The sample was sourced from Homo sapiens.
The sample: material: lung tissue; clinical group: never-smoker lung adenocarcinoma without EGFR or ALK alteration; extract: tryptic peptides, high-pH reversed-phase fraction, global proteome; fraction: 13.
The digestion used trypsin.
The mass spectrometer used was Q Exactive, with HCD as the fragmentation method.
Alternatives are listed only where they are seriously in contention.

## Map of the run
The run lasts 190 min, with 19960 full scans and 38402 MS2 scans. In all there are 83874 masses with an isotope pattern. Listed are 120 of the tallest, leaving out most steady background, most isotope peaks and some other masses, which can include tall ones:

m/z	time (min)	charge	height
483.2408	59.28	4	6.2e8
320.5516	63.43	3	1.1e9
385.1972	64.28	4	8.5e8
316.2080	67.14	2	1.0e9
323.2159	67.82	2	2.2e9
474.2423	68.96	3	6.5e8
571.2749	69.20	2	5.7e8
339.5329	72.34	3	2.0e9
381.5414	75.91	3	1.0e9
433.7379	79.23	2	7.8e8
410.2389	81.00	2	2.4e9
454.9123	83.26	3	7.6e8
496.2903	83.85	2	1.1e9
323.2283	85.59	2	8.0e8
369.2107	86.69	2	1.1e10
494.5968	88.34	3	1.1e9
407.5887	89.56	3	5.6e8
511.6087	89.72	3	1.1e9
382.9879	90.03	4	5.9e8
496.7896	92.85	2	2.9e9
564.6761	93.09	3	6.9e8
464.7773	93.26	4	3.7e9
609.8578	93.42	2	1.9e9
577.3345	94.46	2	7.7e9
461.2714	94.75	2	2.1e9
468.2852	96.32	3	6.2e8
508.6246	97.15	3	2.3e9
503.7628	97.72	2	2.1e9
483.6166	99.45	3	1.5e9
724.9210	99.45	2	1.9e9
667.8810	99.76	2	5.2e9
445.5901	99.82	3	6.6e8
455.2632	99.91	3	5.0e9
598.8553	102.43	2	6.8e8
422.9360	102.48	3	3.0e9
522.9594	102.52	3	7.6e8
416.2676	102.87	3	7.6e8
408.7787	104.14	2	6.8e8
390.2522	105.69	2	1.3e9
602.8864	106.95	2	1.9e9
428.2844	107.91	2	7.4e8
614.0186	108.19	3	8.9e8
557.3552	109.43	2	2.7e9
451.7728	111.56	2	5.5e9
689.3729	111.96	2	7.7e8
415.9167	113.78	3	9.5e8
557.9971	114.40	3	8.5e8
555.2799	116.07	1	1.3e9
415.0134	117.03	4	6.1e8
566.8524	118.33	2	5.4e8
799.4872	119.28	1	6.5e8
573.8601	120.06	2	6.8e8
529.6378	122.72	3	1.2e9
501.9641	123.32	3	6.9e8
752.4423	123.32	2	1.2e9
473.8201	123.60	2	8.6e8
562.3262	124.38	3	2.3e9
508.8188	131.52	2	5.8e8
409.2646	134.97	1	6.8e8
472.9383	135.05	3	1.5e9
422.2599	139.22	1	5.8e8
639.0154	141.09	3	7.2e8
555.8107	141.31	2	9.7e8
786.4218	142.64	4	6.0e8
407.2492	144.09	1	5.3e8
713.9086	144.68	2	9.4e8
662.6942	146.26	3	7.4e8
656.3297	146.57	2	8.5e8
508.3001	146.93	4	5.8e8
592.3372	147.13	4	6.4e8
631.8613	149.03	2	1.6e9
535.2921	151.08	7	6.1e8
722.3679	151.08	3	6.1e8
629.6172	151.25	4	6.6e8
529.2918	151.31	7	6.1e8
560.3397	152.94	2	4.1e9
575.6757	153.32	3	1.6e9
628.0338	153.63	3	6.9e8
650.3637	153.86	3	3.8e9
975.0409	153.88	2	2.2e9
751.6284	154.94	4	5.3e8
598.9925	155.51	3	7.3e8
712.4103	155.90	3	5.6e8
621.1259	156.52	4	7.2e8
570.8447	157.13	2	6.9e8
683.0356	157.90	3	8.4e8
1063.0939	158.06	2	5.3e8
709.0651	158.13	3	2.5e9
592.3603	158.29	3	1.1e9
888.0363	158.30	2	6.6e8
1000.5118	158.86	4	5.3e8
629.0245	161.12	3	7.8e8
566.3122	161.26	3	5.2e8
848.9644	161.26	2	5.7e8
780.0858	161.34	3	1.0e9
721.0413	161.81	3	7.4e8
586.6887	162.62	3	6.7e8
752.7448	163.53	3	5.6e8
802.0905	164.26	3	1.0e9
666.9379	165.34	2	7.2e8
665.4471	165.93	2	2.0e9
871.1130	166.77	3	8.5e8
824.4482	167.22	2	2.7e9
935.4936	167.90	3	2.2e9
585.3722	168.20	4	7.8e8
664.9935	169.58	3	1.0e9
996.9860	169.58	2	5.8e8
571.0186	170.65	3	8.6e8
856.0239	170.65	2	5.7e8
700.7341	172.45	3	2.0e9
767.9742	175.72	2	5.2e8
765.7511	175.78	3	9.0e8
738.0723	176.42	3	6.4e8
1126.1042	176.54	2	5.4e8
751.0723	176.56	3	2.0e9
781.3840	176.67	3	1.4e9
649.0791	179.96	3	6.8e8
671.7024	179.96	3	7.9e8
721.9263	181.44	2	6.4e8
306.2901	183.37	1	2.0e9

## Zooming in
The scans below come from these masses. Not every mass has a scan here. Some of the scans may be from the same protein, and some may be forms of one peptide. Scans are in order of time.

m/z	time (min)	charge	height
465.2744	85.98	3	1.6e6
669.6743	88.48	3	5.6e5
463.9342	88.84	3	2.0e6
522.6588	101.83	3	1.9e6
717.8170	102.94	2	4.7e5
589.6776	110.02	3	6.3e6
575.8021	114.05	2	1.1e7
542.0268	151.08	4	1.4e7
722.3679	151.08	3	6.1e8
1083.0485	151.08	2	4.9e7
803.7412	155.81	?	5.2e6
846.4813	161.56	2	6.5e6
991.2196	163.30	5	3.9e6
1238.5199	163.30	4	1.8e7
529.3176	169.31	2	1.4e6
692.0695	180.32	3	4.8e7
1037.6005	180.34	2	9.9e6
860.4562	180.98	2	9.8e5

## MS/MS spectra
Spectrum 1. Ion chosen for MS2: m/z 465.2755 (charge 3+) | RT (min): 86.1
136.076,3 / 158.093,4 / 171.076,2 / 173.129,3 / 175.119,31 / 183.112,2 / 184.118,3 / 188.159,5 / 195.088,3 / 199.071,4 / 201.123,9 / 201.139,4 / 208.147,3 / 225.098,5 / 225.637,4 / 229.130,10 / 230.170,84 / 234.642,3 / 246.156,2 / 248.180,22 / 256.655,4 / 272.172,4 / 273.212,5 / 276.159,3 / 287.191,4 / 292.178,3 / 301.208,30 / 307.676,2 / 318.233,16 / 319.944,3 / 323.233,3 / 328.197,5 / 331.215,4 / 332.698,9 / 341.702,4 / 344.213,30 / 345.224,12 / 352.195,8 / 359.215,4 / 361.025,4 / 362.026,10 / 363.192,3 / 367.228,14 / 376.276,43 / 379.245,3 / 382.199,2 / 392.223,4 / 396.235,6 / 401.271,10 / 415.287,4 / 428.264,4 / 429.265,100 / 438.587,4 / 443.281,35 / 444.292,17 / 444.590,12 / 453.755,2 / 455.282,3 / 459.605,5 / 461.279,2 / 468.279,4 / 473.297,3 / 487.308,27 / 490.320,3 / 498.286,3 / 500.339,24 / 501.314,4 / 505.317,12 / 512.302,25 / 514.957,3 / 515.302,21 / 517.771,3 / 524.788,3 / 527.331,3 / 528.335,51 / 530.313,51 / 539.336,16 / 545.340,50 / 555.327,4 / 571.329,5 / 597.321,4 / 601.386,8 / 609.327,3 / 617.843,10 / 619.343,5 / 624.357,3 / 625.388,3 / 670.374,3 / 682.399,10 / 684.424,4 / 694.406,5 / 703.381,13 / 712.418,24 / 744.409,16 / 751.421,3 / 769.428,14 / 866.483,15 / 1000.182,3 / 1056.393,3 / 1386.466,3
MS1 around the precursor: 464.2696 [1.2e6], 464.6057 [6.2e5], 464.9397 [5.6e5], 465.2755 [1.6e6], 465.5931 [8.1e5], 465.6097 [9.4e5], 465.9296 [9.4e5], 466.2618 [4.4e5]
Peaks accounted for: 158.093 = y1-17, 173.129 = internal TV-28, 175.119 = y1, 183.112 = internal TV-18, 201.123 = internal TV, 225.098 = internal SH, 229.130 = y2-17, 230.170 = tag ion, 246.156 = y2, 273.212 = a1, 301.208 = b1, 328.197 = y3-17, 332.698 = y6-18^2+, 341.702 = y6^2+, 345.224 = y3, 401.271 = a2, 429.265 = b2, 444.292 = y4, 500.339 = a3, 527.331 = y5-18, 528.335 = b3, 545.340 = y5, 625.388 = b4, 682.399 = y6, 684.424 = a5, 694.406 = b5-18, 712.418 = b5, 751.421 = y7-18, 769.428 = y7, 866.483 = y8
Possible identities: {"(tmt)-AQVPSHTVVAR": "99%"}
Source protein: Serotransferrin (TF, P02787)

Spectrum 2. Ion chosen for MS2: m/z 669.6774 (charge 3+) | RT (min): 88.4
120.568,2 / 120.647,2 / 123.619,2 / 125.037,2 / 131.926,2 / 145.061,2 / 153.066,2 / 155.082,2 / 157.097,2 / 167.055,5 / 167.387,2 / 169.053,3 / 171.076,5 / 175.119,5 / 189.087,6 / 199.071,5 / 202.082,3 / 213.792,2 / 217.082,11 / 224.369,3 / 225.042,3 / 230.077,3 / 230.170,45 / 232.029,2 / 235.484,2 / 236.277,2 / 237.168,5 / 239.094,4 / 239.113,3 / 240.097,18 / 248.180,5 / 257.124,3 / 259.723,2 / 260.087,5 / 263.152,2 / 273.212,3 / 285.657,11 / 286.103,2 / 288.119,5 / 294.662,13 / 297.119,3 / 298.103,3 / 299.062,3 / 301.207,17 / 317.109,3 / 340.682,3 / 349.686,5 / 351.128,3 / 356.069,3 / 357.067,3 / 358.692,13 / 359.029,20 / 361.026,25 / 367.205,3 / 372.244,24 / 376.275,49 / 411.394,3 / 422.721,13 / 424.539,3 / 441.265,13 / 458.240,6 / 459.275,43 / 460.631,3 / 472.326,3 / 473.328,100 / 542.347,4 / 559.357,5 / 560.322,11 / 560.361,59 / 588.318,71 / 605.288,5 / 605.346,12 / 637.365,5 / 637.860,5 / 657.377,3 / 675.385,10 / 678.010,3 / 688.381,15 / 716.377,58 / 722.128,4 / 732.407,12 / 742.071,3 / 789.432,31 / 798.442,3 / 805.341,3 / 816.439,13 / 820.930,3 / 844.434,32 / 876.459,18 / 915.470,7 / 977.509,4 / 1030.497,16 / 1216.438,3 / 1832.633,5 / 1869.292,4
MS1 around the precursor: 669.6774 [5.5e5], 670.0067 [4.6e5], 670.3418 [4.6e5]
Peaks accounted for: 145.061 = internal SG, 171.076 = internal TS-18, 189.087 = internal TS, 199.071 = internal SE-18, 202.082 = internal SGG, 217.082 = internal SE, 230.077 = internal GGD, 230.170 = tag ion, 237.168 = y2^2+, 257.124 = internal QQ, 260.087 = internal GDS, 273.212 = a1, 288.119 = internal ASE, 301.207 = b1, 317.109 = internal SGGD, 372.244 = b2, 376.275 = y1, 441.265 = b3-18, 459.275 = b3, 473.328 = y2, 542.347 = y3-18, 560.322 = a4, 560.361 = y3, 588.318 = b4, 657.377 = y4-18, 675.385 = y4, 688.381 = a5, 716.377 = b5, 732.407 = y5, 789.432 = y6, 816.439 = a6, 844.434 = b6, 876.459 = y7, 915.470 = b7, 977.509 = y8, 1030.497 = b8
Possible identities: {"(tmt)-AASEQQADTSGGDSPK(tmt)": "90%"}
Source protein: Forkhead box protein K1 (FOXK1, P85037)

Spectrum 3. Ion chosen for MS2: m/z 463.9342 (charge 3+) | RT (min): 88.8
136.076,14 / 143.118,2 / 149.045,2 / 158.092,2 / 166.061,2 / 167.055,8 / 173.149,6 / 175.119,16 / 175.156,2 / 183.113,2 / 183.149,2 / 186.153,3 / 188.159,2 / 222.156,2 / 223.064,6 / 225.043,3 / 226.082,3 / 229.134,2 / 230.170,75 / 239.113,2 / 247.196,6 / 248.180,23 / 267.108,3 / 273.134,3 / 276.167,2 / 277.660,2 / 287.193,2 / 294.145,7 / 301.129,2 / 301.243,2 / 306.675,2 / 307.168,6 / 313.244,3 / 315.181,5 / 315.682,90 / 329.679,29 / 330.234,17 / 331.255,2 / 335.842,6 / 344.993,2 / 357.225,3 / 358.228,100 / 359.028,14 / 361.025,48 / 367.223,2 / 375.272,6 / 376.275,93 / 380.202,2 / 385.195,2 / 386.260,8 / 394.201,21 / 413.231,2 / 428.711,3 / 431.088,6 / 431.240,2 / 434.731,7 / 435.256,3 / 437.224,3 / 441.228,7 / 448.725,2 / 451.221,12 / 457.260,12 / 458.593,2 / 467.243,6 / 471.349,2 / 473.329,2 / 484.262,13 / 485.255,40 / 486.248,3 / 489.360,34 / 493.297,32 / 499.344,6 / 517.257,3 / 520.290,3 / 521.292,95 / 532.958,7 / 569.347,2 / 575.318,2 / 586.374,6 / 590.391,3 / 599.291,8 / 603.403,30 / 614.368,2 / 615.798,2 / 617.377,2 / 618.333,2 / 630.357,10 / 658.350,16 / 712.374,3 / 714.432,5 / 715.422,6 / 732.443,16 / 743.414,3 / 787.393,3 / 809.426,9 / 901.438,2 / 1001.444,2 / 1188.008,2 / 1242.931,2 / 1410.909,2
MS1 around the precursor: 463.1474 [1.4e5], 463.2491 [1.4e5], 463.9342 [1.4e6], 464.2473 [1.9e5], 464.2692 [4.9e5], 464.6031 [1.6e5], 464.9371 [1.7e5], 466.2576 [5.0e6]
Peaks accounted for: 136.076 = Imm-Y, 230.170 = tag ion, 239.113 = internal HE-28, 267.108 = internal HE, 273.134 = internal YH-28, 301.129 = internal YH, 329.679 = b3^2+, 330.234 = a1, 358.228 = b1, 376.275 = y1, 385.195 = b4-18^2+, 394.201 = b4^2+, 435.256 = y5^2+, 451.221 = b5^2+, 471.349 = y2-18, 489.360 = y2, 493.297 = a2, 521.292 = b2, 586.374 = y3-17, 603.403 = y3, 630.357 = a3, 658.350 = b3, 714.432 = y4-18, 715.422 = y4-17, 732.443 = y4, 787.393 = b4, 901.438 = b5
Possible identities: {"(tmt)-QYHENIK(tmt)": "99%"}
Source protein: Nuclear receptor corepressor 2 (NCOR2, Q9Y618)

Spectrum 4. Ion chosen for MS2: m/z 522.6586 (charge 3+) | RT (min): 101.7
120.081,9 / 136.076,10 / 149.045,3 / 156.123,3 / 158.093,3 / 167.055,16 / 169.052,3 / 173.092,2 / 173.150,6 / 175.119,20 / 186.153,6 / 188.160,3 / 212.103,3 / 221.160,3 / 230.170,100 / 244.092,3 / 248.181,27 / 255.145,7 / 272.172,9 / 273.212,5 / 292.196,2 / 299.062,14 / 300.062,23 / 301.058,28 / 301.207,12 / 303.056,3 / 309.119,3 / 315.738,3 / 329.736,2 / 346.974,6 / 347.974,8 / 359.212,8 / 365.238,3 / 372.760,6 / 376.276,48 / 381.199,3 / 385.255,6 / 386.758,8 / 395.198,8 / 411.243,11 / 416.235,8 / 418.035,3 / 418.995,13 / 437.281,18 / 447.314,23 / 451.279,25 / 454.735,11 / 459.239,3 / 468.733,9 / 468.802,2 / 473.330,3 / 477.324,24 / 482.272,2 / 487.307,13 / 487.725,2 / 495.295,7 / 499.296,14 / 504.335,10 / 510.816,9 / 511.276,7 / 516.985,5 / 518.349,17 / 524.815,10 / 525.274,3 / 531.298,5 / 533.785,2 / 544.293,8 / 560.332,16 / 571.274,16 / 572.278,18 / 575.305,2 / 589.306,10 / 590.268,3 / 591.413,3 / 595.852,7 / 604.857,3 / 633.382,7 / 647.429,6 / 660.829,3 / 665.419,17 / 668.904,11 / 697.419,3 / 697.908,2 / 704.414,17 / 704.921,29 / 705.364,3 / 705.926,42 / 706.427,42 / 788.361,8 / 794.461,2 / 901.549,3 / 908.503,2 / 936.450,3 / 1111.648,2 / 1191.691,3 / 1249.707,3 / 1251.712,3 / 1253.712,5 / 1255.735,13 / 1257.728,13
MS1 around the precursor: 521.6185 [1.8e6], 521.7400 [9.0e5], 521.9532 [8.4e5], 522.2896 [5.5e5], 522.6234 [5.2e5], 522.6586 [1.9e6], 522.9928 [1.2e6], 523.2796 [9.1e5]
Peaks accounted for: 120.081 = Imm-F, 230.170 = tag ion, 273.212 = a1, 301.207 = b1, 329.736 = b2^2+, 376.276 = y1, 386.758 = b3^2+, 447.314 = y2, 451.279 = b4^2+, 516.985 = parent-17^3+, 518.349 = y3, 524.815 = b5^2+, 560.332 = b6^2+, 595.852 = b7^2+, 633.382 = y7^2+, 665.419 = y4, 794.461 = y5, 901.549 = b4, 908.503 = y6
Possible identities: {"(tmt)-AK(tmt)NEFAAK(tmt)": "99%"}
Source protein: Vacuolar protein sorting-associated protein 16 homolog (VPS16, Q9H269)

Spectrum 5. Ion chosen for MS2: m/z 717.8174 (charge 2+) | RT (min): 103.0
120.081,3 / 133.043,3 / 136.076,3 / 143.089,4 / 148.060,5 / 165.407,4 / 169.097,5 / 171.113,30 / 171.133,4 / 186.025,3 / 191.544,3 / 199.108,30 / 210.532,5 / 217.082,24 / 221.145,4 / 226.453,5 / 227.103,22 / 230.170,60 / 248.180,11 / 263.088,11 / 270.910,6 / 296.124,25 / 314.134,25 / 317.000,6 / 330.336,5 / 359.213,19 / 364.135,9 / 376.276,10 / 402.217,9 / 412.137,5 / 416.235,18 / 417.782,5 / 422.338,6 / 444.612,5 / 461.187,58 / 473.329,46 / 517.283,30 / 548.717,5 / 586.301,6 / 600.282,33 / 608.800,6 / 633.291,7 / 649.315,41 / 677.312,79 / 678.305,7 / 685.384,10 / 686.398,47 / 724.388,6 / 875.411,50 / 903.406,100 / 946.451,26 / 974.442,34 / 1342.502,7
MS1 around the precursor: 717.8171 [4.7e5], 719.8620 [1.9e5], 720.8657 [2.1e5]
Peaks accounted for: 133.043 = Imm-C(cam), 148.060 = y1, 230.170 = tag ion, 263.088 = y2, 296.124 = internal PTD-18, 314.134 = internal PTD, 359.213 = b1, 364.135 = y3, 416.235 = b2, 461.187 = y4, 517.283 = b3, 649.315 = a4, 677.312 = b4, 875.411 = a6, 903.406 = b6, 946.451 = a7, 974.442 = b7
Possible identities: {"(tmt)-EGTC(cam)PEAPTDE": "99%"}
Source protein: Serotransferrin (TF, P02787)

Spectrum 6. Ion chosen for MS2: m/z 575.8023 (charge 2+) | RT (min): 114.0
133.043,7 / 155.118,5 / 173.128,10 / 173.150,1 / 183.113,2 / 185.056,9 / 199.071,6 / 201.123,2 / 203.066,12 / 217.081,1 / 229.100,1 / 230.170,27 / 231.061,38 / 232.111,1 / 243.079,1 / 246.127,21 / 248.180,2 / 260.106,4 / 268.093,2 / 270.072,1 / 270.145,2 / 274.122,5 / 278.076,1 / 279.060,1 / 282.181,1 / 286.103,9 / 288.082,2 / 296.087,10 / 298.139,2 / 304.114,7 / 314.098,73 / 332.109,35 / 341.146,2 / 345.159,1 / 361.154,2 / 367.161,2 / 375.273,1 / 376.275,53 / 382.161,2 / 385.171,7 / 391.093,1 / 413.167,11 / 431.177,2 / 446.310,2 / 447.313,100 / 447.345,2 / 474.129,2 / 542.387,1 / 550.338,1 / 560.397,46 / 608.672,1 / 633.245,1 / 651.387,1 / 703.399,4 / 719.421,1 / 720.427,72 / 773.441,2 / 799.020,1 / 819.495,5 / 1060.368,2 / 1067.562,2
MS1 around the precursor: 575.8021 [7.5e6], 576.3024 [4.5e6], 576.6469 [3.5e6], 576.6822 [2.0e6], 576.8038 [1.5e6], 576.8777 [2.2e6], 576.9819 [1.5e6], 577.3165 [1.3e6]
Peaks accounted for: 133.043 = Imm-C(cam), 173.128 = internal TV-28, 183.113 = internal TV-18, 199.071 = internal DT-18, 201.123 = internal TV, 203.066 = a2, 217.081 = internal DT, 230.170 = tag ion, 231.061 = b2, 232.111 = internal VC(cam)-28, 246.127 = internal C(cam)L-28, 260.106 = internal VC(cam), 274.122 = internal C(cam)L, 304.114 = a3, 314.098 = b3-18, 332.109 = b3, 345.159 = internal C(cam)LA, 361.154 = internal TVC(cam), 376.275 = y1, 413.167 = b4-18, 431.177 = b4, 447.313 = y2, 542.387 = y3-18, 560.397 = y3, 703.399 = y4-17, 720.427 = y4, 819.495 = y5
Possible identities: {"DDTVC(cam)LAK(tmt)": "99%"}
Source protein: Serotransferrin (TF, P02787)

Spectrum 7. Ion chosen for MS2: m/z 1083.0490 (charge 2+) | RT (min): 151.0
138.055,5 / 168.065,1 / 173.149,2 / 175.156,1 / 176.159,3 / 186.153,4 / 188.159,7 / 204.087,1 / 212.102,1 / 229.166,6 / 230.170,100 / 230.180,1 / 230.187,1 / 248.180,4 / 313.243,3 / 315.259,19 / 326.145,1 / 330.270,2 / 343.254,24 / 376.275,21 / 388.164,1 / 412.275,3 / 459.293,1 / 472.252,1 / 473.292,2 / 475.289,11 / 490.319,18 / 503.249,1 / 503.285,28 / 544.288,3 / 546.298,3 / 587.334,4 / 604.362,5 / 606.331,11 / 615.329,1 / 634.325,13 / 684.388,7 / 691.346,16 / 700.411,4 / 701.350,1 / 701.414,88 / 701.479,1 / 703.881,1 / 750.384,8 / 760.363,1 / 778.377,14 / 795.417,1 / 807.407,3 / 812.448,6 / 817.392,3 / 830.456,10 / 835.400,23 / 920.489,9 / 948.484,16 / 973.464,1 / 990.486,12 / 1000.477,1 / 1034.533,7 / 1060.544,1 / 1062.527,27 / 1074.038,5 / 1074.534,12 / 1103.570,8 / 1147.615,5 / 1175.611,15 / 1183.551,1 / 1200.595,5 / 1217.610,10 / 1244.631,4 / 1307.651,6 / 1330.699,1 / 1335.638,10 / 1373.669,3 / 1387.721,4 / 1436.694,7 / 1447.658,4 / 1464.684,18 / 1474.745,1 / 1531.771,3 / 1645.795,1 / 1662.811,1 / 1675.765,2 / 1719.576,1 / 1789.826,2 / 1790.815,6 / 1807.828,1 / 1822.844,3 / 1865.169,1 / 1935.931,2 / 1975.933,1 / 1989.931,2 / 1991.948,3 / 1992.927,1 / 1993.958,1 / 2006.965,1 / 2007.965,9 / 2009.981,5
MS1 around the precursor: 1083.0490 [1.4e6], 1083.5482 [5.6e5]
Peaks accounted for: 212.102 = internal PN, 230.170 = tag ion, 315.259 = a1, 326.145 = internal PNN, 343.254 = b1, 376.275 = y1, 388.164 = internal NLC(cam), 473.292 = y2-17, 475.289 = a2, 490.319 = y2, 503.285 = b2, 587.334 = y3-17, 604.362 = y3, 606.331 = a3, 634.325 = b3, 684.388 = y4-17, 691.346 = b4, 701.414 = y4, 750.384 = a5, 760.363 = b5-18, 778.377 = b5, 807.407 = a6, 812.448 = y5-18, 817.392 = b6-18, 830.456 = y5, 835.400 = b6, 920.489 = a7, 948.484 = b7, 973.464 = y6-17, 990.486 = y6, 1034.533 = a8, 1062.527 = b8, 1074.038 = parent-18^2+, 1074.534 = parent-17^2+, 1103.570 = y7, 1147.615 = a9, 1175.611 = b9, 1200.595 = y8-17, 1217.610 = y8, 1307.651 = a10, 1330.699 = y9, 1335.638 = b10, 1387.721 = y10, 1436.694 = a11, 1447.658 = b11-17, 1464.684 = b11, 1474.745 = y11, 1531.771 = y12, 1645.795 = y13-17, 1662.811 = y13, 1675.765 = b13, 1789.826 = b14, 1822.844 = y14
Possible identities: {"(tmt)-LC(cam)MGSGLNLC(cam)EPNNK(tmt)": "99%"}
Source protein: Serotransferrin (TF, P02787)

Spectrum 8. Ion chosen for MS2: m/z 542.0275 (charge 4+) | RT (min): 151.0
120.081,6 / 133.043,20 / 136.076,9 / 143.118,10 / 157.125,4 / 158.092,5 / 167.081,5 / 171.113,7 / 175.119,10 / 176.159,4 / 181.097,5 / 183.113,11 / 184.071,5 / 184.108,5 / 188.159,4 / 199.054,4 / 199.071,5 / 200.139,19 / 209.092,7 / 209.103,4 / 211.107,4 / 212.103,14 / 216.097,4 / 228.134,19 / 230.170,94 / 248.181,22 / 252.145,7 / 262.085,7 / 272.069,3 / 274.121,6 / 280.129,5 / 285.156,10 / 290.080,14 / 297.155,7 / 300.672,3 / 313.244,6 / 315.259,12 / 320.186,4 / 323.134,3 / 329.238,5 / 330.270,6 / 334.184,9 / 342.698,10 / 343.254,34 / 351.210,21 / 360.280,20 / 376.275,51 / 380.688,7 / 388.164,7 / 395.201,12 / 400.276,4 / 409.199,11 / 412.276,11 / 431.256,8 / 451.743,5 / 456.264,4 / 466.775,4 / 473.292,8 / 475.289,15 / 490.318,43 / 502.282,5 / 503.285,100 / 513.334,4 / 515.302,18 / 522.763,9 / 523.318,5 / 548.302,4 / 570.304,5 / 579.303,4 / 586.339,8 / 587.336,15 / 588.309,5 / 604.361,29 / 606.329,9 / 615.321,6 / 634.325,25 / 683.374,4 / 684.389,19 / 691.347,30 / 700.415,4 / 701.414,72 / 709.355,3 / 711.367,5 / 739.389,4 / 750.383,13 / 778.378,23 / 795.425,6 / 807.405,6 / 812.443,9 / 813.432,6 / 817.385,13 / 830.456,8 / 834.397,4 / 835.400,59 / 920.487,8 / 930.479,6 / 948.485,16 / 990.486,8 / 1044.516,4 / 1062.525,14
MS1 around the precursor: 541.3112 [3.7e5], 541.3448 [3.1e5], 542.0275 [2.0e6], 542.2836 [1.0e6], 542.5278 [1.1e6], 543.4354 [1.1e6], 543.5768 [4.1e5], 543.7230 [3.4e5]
The same neutral mass as scan 7, in a different charge state and at about the same time. The peaks in common include scan 7's b7, b8, y1, y2, y3, y4, y5 and y6.
Peaks accounted for: 133.043 = Imm-C(cam), 143.118 = internal GL-28, 171.113 = internal GL, 184.108 = internal PN-28, 200.139 = internal LN-28, 212.103 = internal PN, 228.134 = internal LN, 230.170 = tag ion, 262.085 = internal C(cam)E-28, 272.069 = internal C(cam)E-18, 274.121 = internal LC(cam), 285.156 = internal GLN, 290.080 = internal C(cam)E, 315.259 = a1, 342.698 = y4-17^2+, 343.254 = b1, 351.210 = y4^2+, 376.275 = y1, 388.164 = internal NLC(cam), 473.292 = y2-17, 475.289 = a2, 490.318 = y2, 503.285 = b2, 587.336 = y3-17, 604.361 = y3, 606.329 = a3, 634.325 = b3, 684.389 = y4-17, 691.347 = b4, 701.414 = y4, 750.383 = a5, 778.378 = b5, 807.405 = a6, 812.443 = y5-18, 813.432 = y5-17, 817.385 = b6-18, 830.456 = y5, 835.400 = b6, 920.487 = a7, 930.479 = b7-18, 948.485 = b7, 990.486 = y6, 1044.516 = b8-18, 1062.525 = b8
Possible identities: {"(tmt)-LC(cam)MGSGLNLC(cam)EPNNK(tmt)": "99%"}
Source protein: Serotransferrin (TF, P02787)

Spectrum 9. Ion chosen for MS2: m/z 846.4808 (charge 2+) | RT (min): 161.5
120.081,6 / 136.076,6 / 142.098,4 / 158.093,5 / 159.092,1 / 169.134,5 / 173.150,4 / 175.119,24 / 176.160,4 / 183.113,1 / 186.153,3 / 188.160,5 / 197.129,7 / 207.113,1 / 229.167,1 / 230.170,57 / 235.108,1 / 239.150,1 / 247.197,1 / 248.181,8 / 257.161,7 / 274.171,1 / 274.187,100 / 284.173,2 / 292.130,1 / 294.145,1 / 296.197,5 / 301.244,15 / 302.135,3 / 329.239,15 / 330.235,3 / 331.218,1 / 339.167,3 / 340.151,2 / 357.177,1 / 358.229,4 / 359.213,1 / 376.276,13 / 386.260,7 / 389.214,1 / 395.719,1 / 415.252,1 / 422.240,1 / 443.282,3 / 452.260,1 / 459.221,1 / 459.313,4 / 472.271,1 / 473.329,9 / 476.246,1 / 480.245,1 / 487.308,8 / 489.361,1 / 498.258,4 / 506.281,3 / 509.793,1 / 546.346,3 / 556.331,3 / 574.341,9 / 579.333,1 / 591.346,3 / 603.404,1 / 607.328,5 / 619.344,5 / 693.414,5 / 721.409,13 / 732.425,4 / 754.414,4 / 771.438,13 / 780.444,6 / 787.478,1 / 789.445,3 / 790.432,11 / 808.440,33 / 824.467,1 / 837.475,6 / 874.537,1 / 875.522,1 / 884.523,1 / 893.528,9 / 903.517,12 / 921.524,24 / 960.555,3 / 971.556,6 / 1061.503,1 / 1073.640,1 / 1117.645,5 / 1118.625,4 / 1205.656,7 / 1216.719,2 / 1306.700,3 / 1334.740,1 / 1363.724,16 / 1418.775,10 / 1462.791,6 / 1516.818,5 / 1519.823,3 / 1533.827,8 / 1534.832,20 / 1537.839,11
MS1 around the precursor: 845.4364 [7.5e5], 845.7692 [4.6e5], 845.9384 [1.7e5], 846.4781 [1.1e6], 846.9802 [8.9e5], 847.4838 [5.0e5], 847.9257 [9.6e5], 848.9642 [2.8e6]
Peaks accounted for: 120.081 = Imm-F, 158.093 = y1-17, 169.134 = internal PV-28, 175.119 = y1, 197.129 = internal PV, 207.113 = internal SF-28, 230.170 = tag ion, 235.108 = internal SF, 257.161 = y2-17, 274.187 = y2, 296.197 = internal PVV, 301.244 = a1, 302.135 = internal VSD, 329.239 = b1, 386.260 = b2, 389.214 = y3, 459.221 = y4-17, 459.313 = a3, 476.246 = y4, 487.308 = b3, 498.258 = internal PVVSD, 546.346 = a4, 556.331 = b4-18, 574.341 = b4, 693.414 = a5, 721.409 = b5, 754.414 = y7-17, 771.438 = y7, 780.444 = a6, 790.432 = b6-18, 808.440 = b6, 837.475 = parent-18^2+, 884.523 = y8, 893.528 = a7, 903.517 = b7-18, 921.524 = b7, 971.556 = y9, 1117.645 = b9, 1118.625 = y10, 1205.656 = y11, 1216.719 = b10, 1306.700 = y12, 1363.724 = y13, 1418.775 = b12
Possible identities: {"(tmt)-VGTSFSIPVVSDVR": "99%"}
Source protein: Ribosomal RNA small subunit methyltransferase NEP1 (EMG1, Q92979)

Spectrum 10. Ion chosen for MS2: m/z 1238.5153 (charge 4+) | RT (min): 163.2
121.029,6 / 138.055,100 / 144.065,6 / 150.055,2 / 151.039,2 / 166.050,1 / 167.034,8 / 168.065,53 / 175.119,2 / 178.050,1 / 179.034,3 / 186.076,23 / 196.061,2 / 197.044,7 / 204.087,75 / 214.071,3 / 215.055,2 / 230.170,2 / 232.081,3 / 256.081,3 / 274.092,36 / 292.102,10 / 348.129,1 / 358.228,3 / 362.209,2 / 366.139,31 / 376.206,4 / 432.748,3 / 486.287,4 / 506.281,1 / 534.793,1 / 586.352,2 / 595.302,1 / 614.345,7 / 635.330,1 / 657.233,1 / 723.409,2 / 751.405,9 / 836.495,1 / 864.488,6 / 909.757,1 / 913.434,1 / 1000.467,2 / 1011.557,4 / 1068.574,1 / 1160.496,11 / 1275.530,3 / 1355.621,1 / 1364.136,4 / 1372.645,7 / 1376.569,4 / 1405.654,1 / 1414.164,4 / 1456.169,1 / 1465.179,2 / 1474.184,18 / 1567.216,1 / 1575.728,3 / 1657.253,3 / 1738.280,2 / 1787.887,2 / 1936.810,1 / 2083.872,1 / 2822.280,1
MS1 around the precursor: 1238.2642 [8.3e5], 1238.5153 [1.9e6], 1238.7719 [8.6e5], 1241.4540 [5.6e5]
Peaks accounted for: no ion series assigned
Possible identities: no confident match

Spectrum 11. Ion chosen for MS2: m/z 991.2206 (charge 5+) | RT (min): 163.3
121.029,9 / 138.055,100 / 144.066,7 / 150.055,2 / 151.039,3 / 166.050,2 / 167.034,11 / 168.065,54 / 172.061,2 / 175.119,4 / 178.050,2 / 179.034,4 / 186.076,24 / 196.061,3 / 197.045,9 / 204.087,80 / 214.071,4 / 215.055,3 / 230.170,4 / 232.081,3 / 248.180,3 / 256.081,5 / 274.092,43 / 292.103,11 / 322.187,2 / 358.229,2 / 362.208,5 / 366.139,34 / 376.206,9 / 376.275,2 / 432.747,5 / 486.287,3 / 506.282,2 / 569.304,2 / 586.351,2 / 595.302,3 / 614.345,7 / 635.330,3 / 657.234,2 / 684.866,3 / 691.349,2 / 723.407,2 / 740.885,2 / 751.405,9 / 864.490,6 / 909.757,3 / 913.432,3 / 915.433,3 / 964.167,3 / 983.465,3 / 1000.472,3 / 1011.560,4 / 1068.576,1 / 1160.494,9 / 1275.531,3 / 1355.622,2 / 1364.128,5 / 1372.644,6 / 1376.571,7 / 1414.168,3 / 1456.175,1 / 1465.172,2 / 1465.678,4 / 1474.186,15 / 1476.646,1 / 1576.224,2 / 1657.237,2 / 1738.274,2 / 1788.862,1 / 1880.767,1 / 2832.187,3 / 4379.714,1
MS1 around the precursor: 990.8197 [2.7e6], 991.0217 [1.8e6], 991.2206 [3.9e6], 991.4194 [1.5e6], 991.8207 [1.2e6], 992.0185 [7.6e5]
Peaks accounted for: 138.055 = ox HexNAc fragment, 144.066 = ox HexNAc fragment, 168.065 = ox HexNAc-2H2O, 175.119 = y1, 186.076 = ox HexNAc-H2O, 204.087 = ox HexNAc, 230.170 = tag ion, 274.092 = ox NeuAc-H2O, 292.103 = ox NeuAc, 322.187 = y2, 358.229 = b1, 366.139 = ox HexHexNAc, 376.206 = b4^2+, 432.747 = b5^2+, 486.287 = b2, 506.282 = b6^2+, 569.304 = b8-18^2+, 586.351 = a3, 595.302 = y4, 614.345 = b3, 635.330 = b9^2+, 657.234 = ox HexHexNAcNeuAc, 684.866 = b10^2+, 723.407 = a4, 751.405 = b4, 864.490 = b5, 913.432 = y7, 915.433 = Y0^3+, 1000.472 = y8, 1011.560 = b6, 1068.576 = b7, 1160.494 = y9, 1275.531 = y10, 1372.644 = Y0^2+, 1376.571 = y11, 1474.186 = Y1^2+
Possible identities: {"(tmt)-QQQHLFGSNVTDC(cam)SGNFC(cam)LFR, glycosylated (about 2206 Da of glycan, composition uncertain), taking the precursor as the M+2 isotope peak": "90%"}
Source protein: Serotransferrin (TF, P02787)

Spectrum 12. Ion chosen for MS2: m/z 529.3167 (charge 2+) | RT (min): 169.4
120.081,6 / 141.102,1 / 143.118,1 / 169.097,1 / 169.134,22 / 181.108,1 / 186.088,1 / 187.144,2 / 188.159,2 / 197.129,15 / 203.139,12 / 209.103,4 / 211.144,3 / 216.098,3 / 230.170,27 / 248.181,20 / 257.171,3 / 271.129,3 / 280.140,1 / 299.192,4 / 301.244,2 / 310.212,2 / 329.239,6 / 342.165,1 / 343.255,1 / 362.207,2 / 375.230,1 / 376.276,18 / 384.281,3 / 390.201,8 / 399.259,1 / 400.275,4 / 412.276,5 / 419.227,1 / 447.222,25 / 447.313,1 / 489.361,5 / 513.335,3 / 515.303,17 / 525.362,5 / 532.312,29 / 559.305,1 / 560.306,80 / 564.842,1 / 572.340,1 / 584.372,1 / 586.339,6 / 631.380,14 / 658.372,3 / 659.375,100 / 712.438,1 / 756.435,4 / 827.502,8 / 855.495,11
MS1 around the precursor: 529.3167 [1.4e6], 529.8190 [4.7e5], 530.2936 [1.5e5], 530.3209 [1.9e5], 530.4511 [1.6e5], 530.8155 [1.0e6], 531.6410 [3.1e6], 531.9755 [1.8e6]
Peaks accounted for: 169.134 = internal VP-28, 197.129 = internal VP, 203.139 = y2, 230.170 = tag ion, 310.212 = internal LVP, 362.207 = a1, 390.201 = b1, 399.259 = y4, 419.227 = a2, 447.222 = b2, 532.312 = a3, 560.306 = b3, 631.380 = a4, 659.375 = b4, 756.435 = b5, 827.502 = a6, 855.495 = b6
Possible identities: {"(tmt)-C(cam)GLVPVLA": "95%"}
Source protein: Serotransferrin (TF, P02787) (or a close relative)

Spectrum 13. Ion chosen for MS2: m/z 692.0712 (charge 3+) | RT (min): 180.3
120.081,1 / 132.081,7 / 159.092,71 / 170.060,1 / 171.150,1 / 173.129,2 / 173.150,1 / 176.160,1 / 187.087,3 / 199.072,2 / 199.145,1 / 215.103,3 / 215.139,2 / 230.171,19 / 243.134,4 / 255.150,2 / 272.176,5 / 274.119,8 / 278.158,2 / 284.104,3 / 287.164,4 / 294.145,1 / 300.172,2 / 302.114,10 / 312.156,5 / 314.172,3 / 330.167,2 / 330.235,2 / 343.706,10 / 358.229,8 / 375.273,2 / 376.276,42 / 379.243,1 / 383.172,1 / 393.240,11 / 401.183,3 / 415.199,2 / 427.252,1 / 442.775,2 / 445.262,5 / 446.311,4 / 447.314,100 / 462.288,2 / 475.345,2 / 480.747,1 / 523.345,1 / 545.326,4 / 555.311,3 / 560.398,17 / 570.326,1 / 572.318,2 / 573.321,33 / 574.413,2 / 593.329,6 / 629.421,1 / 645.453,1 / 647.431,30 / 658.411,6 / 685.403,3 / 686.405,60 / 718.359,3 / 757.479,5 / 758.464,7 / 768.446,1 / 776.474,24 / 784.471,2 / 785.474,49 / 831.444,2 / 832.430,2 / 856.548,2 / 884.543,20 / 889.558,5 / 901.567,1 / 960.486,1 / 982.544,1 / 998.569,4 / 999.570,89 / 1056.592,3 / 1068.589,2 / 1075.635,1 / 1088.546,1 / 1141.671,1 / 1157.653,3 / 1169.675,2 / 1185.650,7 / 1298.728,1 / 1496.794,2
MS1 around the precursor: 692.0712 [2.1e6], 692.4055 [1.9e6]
Peaks accounted for: 159.092 = Imm-W, 171.150 = internal VV-28, 199.145 = internal VV, 215.103 = internal VD, 215.139 = internal LE-28, 230.171 = tag ion, 243.134 = internal LE, 272.176 = internal WL-28, 274.119 = internal DW-28, 300.172 = internal WL, 302.114 = internal DW, 312.156 = internal LES-18, 314.172 = internal VVD, 330.167 = internal LES, 330.235 = a1, 358.229 = b1, 376.276 = y1, 401.183 = internal VDW, 415.199 = internal DWL, 427.252 = b2-18, 445.262 = b2, 447.314 = y2, 545.326 = a3, 555.311 = b3-18, 560.398 = y3, 573.321 = b3, 629.421 = y4-18, 647.431 = y4, 658.411 = a4, 686.405 = b4, 757.479 = a5, 758.464 = y5-18, 768.446 = b5-17, 776.474 = y5, 785.474 = b5, 856.548 = a6, 884.543 = b6, 889.558 = y6, 982.544 = b7-17, 999.570 = b7, 1075.635 = y7, 1157.653 = a8, 1185.650 = b8, 1298.728 = b9, 1496.794 = b11-18
Possible identities: {"(tmt)-QSQLVVDWLESIAK(tmt)": "99%"}
Source protein: Nuclear pore complex protein Nup107 (NUP107, P57740)

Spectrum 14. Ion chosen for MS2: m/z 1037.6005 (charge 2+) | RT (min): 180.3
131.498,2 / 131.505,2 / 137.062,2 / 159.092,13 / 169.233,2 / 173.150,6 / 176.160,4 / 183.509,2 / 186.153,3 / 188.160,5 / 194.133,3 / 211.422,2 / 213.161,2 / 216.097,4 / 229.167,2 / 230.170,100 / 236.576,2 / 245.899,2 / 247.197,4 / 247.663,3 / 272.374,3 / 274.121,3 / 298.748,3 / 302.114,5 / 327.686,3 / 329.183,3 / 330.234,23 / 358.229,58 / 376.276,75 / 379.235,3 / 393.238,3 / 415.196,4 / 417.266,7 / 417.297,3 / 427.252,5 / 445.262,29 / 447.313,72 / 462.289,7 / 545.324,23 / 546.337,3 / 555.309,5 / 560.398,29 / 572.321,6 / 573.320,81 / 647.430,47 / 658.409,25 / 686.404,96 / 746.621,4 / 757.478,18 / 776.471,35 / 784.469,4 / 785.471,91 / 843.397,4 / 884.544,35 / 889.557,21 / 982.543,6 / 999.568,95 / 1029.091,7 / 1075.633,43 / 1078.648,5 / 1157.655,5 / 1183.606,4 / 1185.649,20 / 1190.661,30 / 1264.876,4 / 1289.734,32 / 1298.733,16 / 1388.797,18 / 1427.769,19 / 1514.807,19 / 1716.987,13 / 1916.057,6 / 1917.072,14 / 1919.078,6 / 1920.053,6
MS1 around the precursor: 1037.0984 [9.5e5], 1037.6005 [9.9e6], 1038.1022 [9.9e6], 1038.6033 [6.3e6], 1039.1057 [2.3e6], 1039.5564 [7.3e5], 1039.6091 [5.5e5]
The same neutral mass as scan 13, at another charge and at about the same time. Shared peaks include that scan's b9, y1, y2, y3, y4, y5, y6 and y7.
Peaks accounted for: 159.092 = Imm-W, 213.161 = internal LV, 216.097 = internal SQ, 230.170 = tag ion, 274.121 = internal DW-28, 302.114 = internal DW, 329.183 = internal SQL, 330.234 = a1, 358.229 = b1, 376.276 = y1, 415.196 = internal DWL, 417.266 = a2, 427.252 = b2-18, 445.262 = b2, 447.313 = y2, 545.324 = a3, 555.309 = b3-18, 560.398 = y3, 573.320 = b3, 647.430 = y4, 658.409 = a4, 686.404 = b4, 757.478 = a5, 776.471 = y5, 785.471 = b5, 884.544 = b6, 889.557 = y6, 982.543 = b7-17, 999.568 = b7, 1029.091 = parent-17^2+, 1075.633 = y7, 1157.655 = a8, 1185.649 = b8, 1190.661 = y8, 1289.734 = y9, 1298.733 = b9, 1388.797 = y10, 1427.769 = b10, 1514.807 = b11, 1716.987 = y13
Possible identities: {"(tmt)-QSQLVVDWLESIAK(tmt)": "99%"}
Source protein: Nuclear pore complex protein Nup107 (NUP107, P57740)

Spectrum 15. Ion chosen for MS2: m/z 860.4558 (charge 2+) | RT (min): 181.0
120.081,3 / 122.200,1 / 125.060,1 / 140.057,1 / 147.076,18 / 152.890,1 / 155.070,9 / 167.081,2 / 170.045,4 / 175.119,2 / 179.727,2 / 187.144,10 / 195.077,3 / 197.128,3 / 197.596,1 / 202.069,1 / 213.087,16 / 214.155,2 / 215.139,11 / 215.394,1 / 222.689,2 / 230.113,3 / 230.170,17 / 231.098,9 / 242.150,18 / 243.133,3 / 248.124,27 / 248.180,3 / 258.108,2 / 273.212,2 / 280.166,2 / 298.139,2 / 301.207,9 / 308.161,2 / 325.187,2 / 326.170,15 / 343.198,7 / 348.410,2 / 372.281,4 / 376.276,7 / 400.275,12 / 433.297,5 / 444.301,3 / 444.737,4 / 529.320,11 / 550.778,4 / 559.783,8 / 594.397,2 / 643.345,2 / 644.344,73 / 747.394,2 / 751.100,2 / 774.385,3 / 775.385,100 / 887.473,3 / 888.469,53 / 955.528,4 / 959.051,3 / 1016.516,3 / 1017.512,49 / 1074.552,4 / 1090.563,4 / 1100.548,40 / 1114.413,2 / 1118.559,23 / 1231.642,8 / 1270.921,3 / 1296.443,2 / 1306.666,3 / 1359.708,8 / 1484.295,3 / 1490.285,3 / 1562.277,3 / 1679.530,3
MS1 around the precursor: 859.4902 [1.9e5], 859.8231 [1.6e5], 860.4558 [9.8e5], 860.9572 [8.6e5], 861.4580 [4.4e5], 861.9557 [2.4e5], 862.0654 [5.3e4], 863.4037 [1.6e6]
Peaks accounted for: 147.076 = y1, 187.144 = internal TL-28, 197.128 = internal TL-18, 214.155 = internal LQ-28, 215.139 = internal TL, 230.113 = y2-18, 230.170 = tag ion, 231.098 = y2-17, 242.150 = internal LQ, 243.133 = internal LE, 248.124 = y2, 273.212 = a1, 301.207 = b1, 343.198 = y3-18, 372.281 = a2, 400.275 = b2, 529.320 = b3, 644.344 = b4, 747.394 = a5, 775.385 = b5, 888.469 = b6, 1017.512 = b7, 1090.563 = a8, 1100.548 = b8-18, 1118.559 = b8, 1231.642 = b9, 1359.708 = b10
Possible identities: {"(tmt)-AVEDMLETLQITQ": "99%"}
Source protein: ER membrane protein complex subunit 2 (EMC2, Q15006)

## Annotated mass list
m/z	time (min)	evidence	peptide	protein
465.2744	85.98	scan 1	(tmt)-AQVPSHTVVAR	TF
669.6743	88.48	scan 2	(tmt)-AASEQQADTSGGDSPK(tmt)	FOXK1
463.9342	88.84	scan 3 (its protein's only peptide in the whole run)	(tmt)-QYHENIK(tmt)	NCOR2 (rests on one peptide)
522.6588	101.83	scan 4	(tmt)-AK(tmt)NEFAAK(tmt)	VPS16
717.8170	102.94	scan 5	(tmt)-EGTC(cam)PEAPTDE	TF
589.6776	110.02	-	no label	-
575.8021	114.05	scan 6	DDTVC(cam)LAK(tmt)	TF
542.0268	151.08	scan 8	(tmt)-LC(cam)MGSGLNLC(cam)EPNNK(tmt)	TF
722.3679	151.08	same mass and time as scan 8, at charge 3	(tmt)-LC(cam)MGSGLNLC(cam)EPNNK(tmt)	TF
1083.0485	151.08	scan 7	(tmt)-LC(cam)MGSGLNLC(cam)EPNNK(tmt)	TF
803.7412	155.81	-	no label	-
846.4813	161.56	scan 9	(tmt)-VGTSFSIPVVSDVR	EMG1
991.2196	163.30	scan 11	(tmt)-QQQHLFGSNVTDC(cam)SGNFC(cam)LFR carrying about 2206 Da of N-glycan of unsettled composition, taking the precursor as the M+2 isotope peak	TF
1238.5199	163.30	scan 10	no label	-
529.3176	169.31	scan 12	(tmt)-C(cam)GLVPVLA	TF (or a close relative)
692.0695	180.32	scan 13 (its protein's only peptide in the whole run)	(tmt)-QSQLVVDWLESIAK(tmt)	NUP107 (rests on one peptide)
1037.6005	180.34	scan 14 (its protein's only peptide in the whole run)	(tmt)-QSQLVVDWLESIAK(tmt)	NUP107 (rests on one peptide)
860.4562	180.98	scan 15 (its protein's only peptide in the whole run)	(tmt)-AVEDMLETLQITQ	EMC2 (rests on one peptide)

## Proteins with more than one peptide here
- Scans 1, 5, 6, 7, 8, 11 and 12: 6 peptides of Serotransferrin (TF, P02787). These scans cover residues 263-273, 347-357, 421-428, 516-530, 622-642 and 652-659 of its 698 residues. 1 of the peptides could also come from a close relative.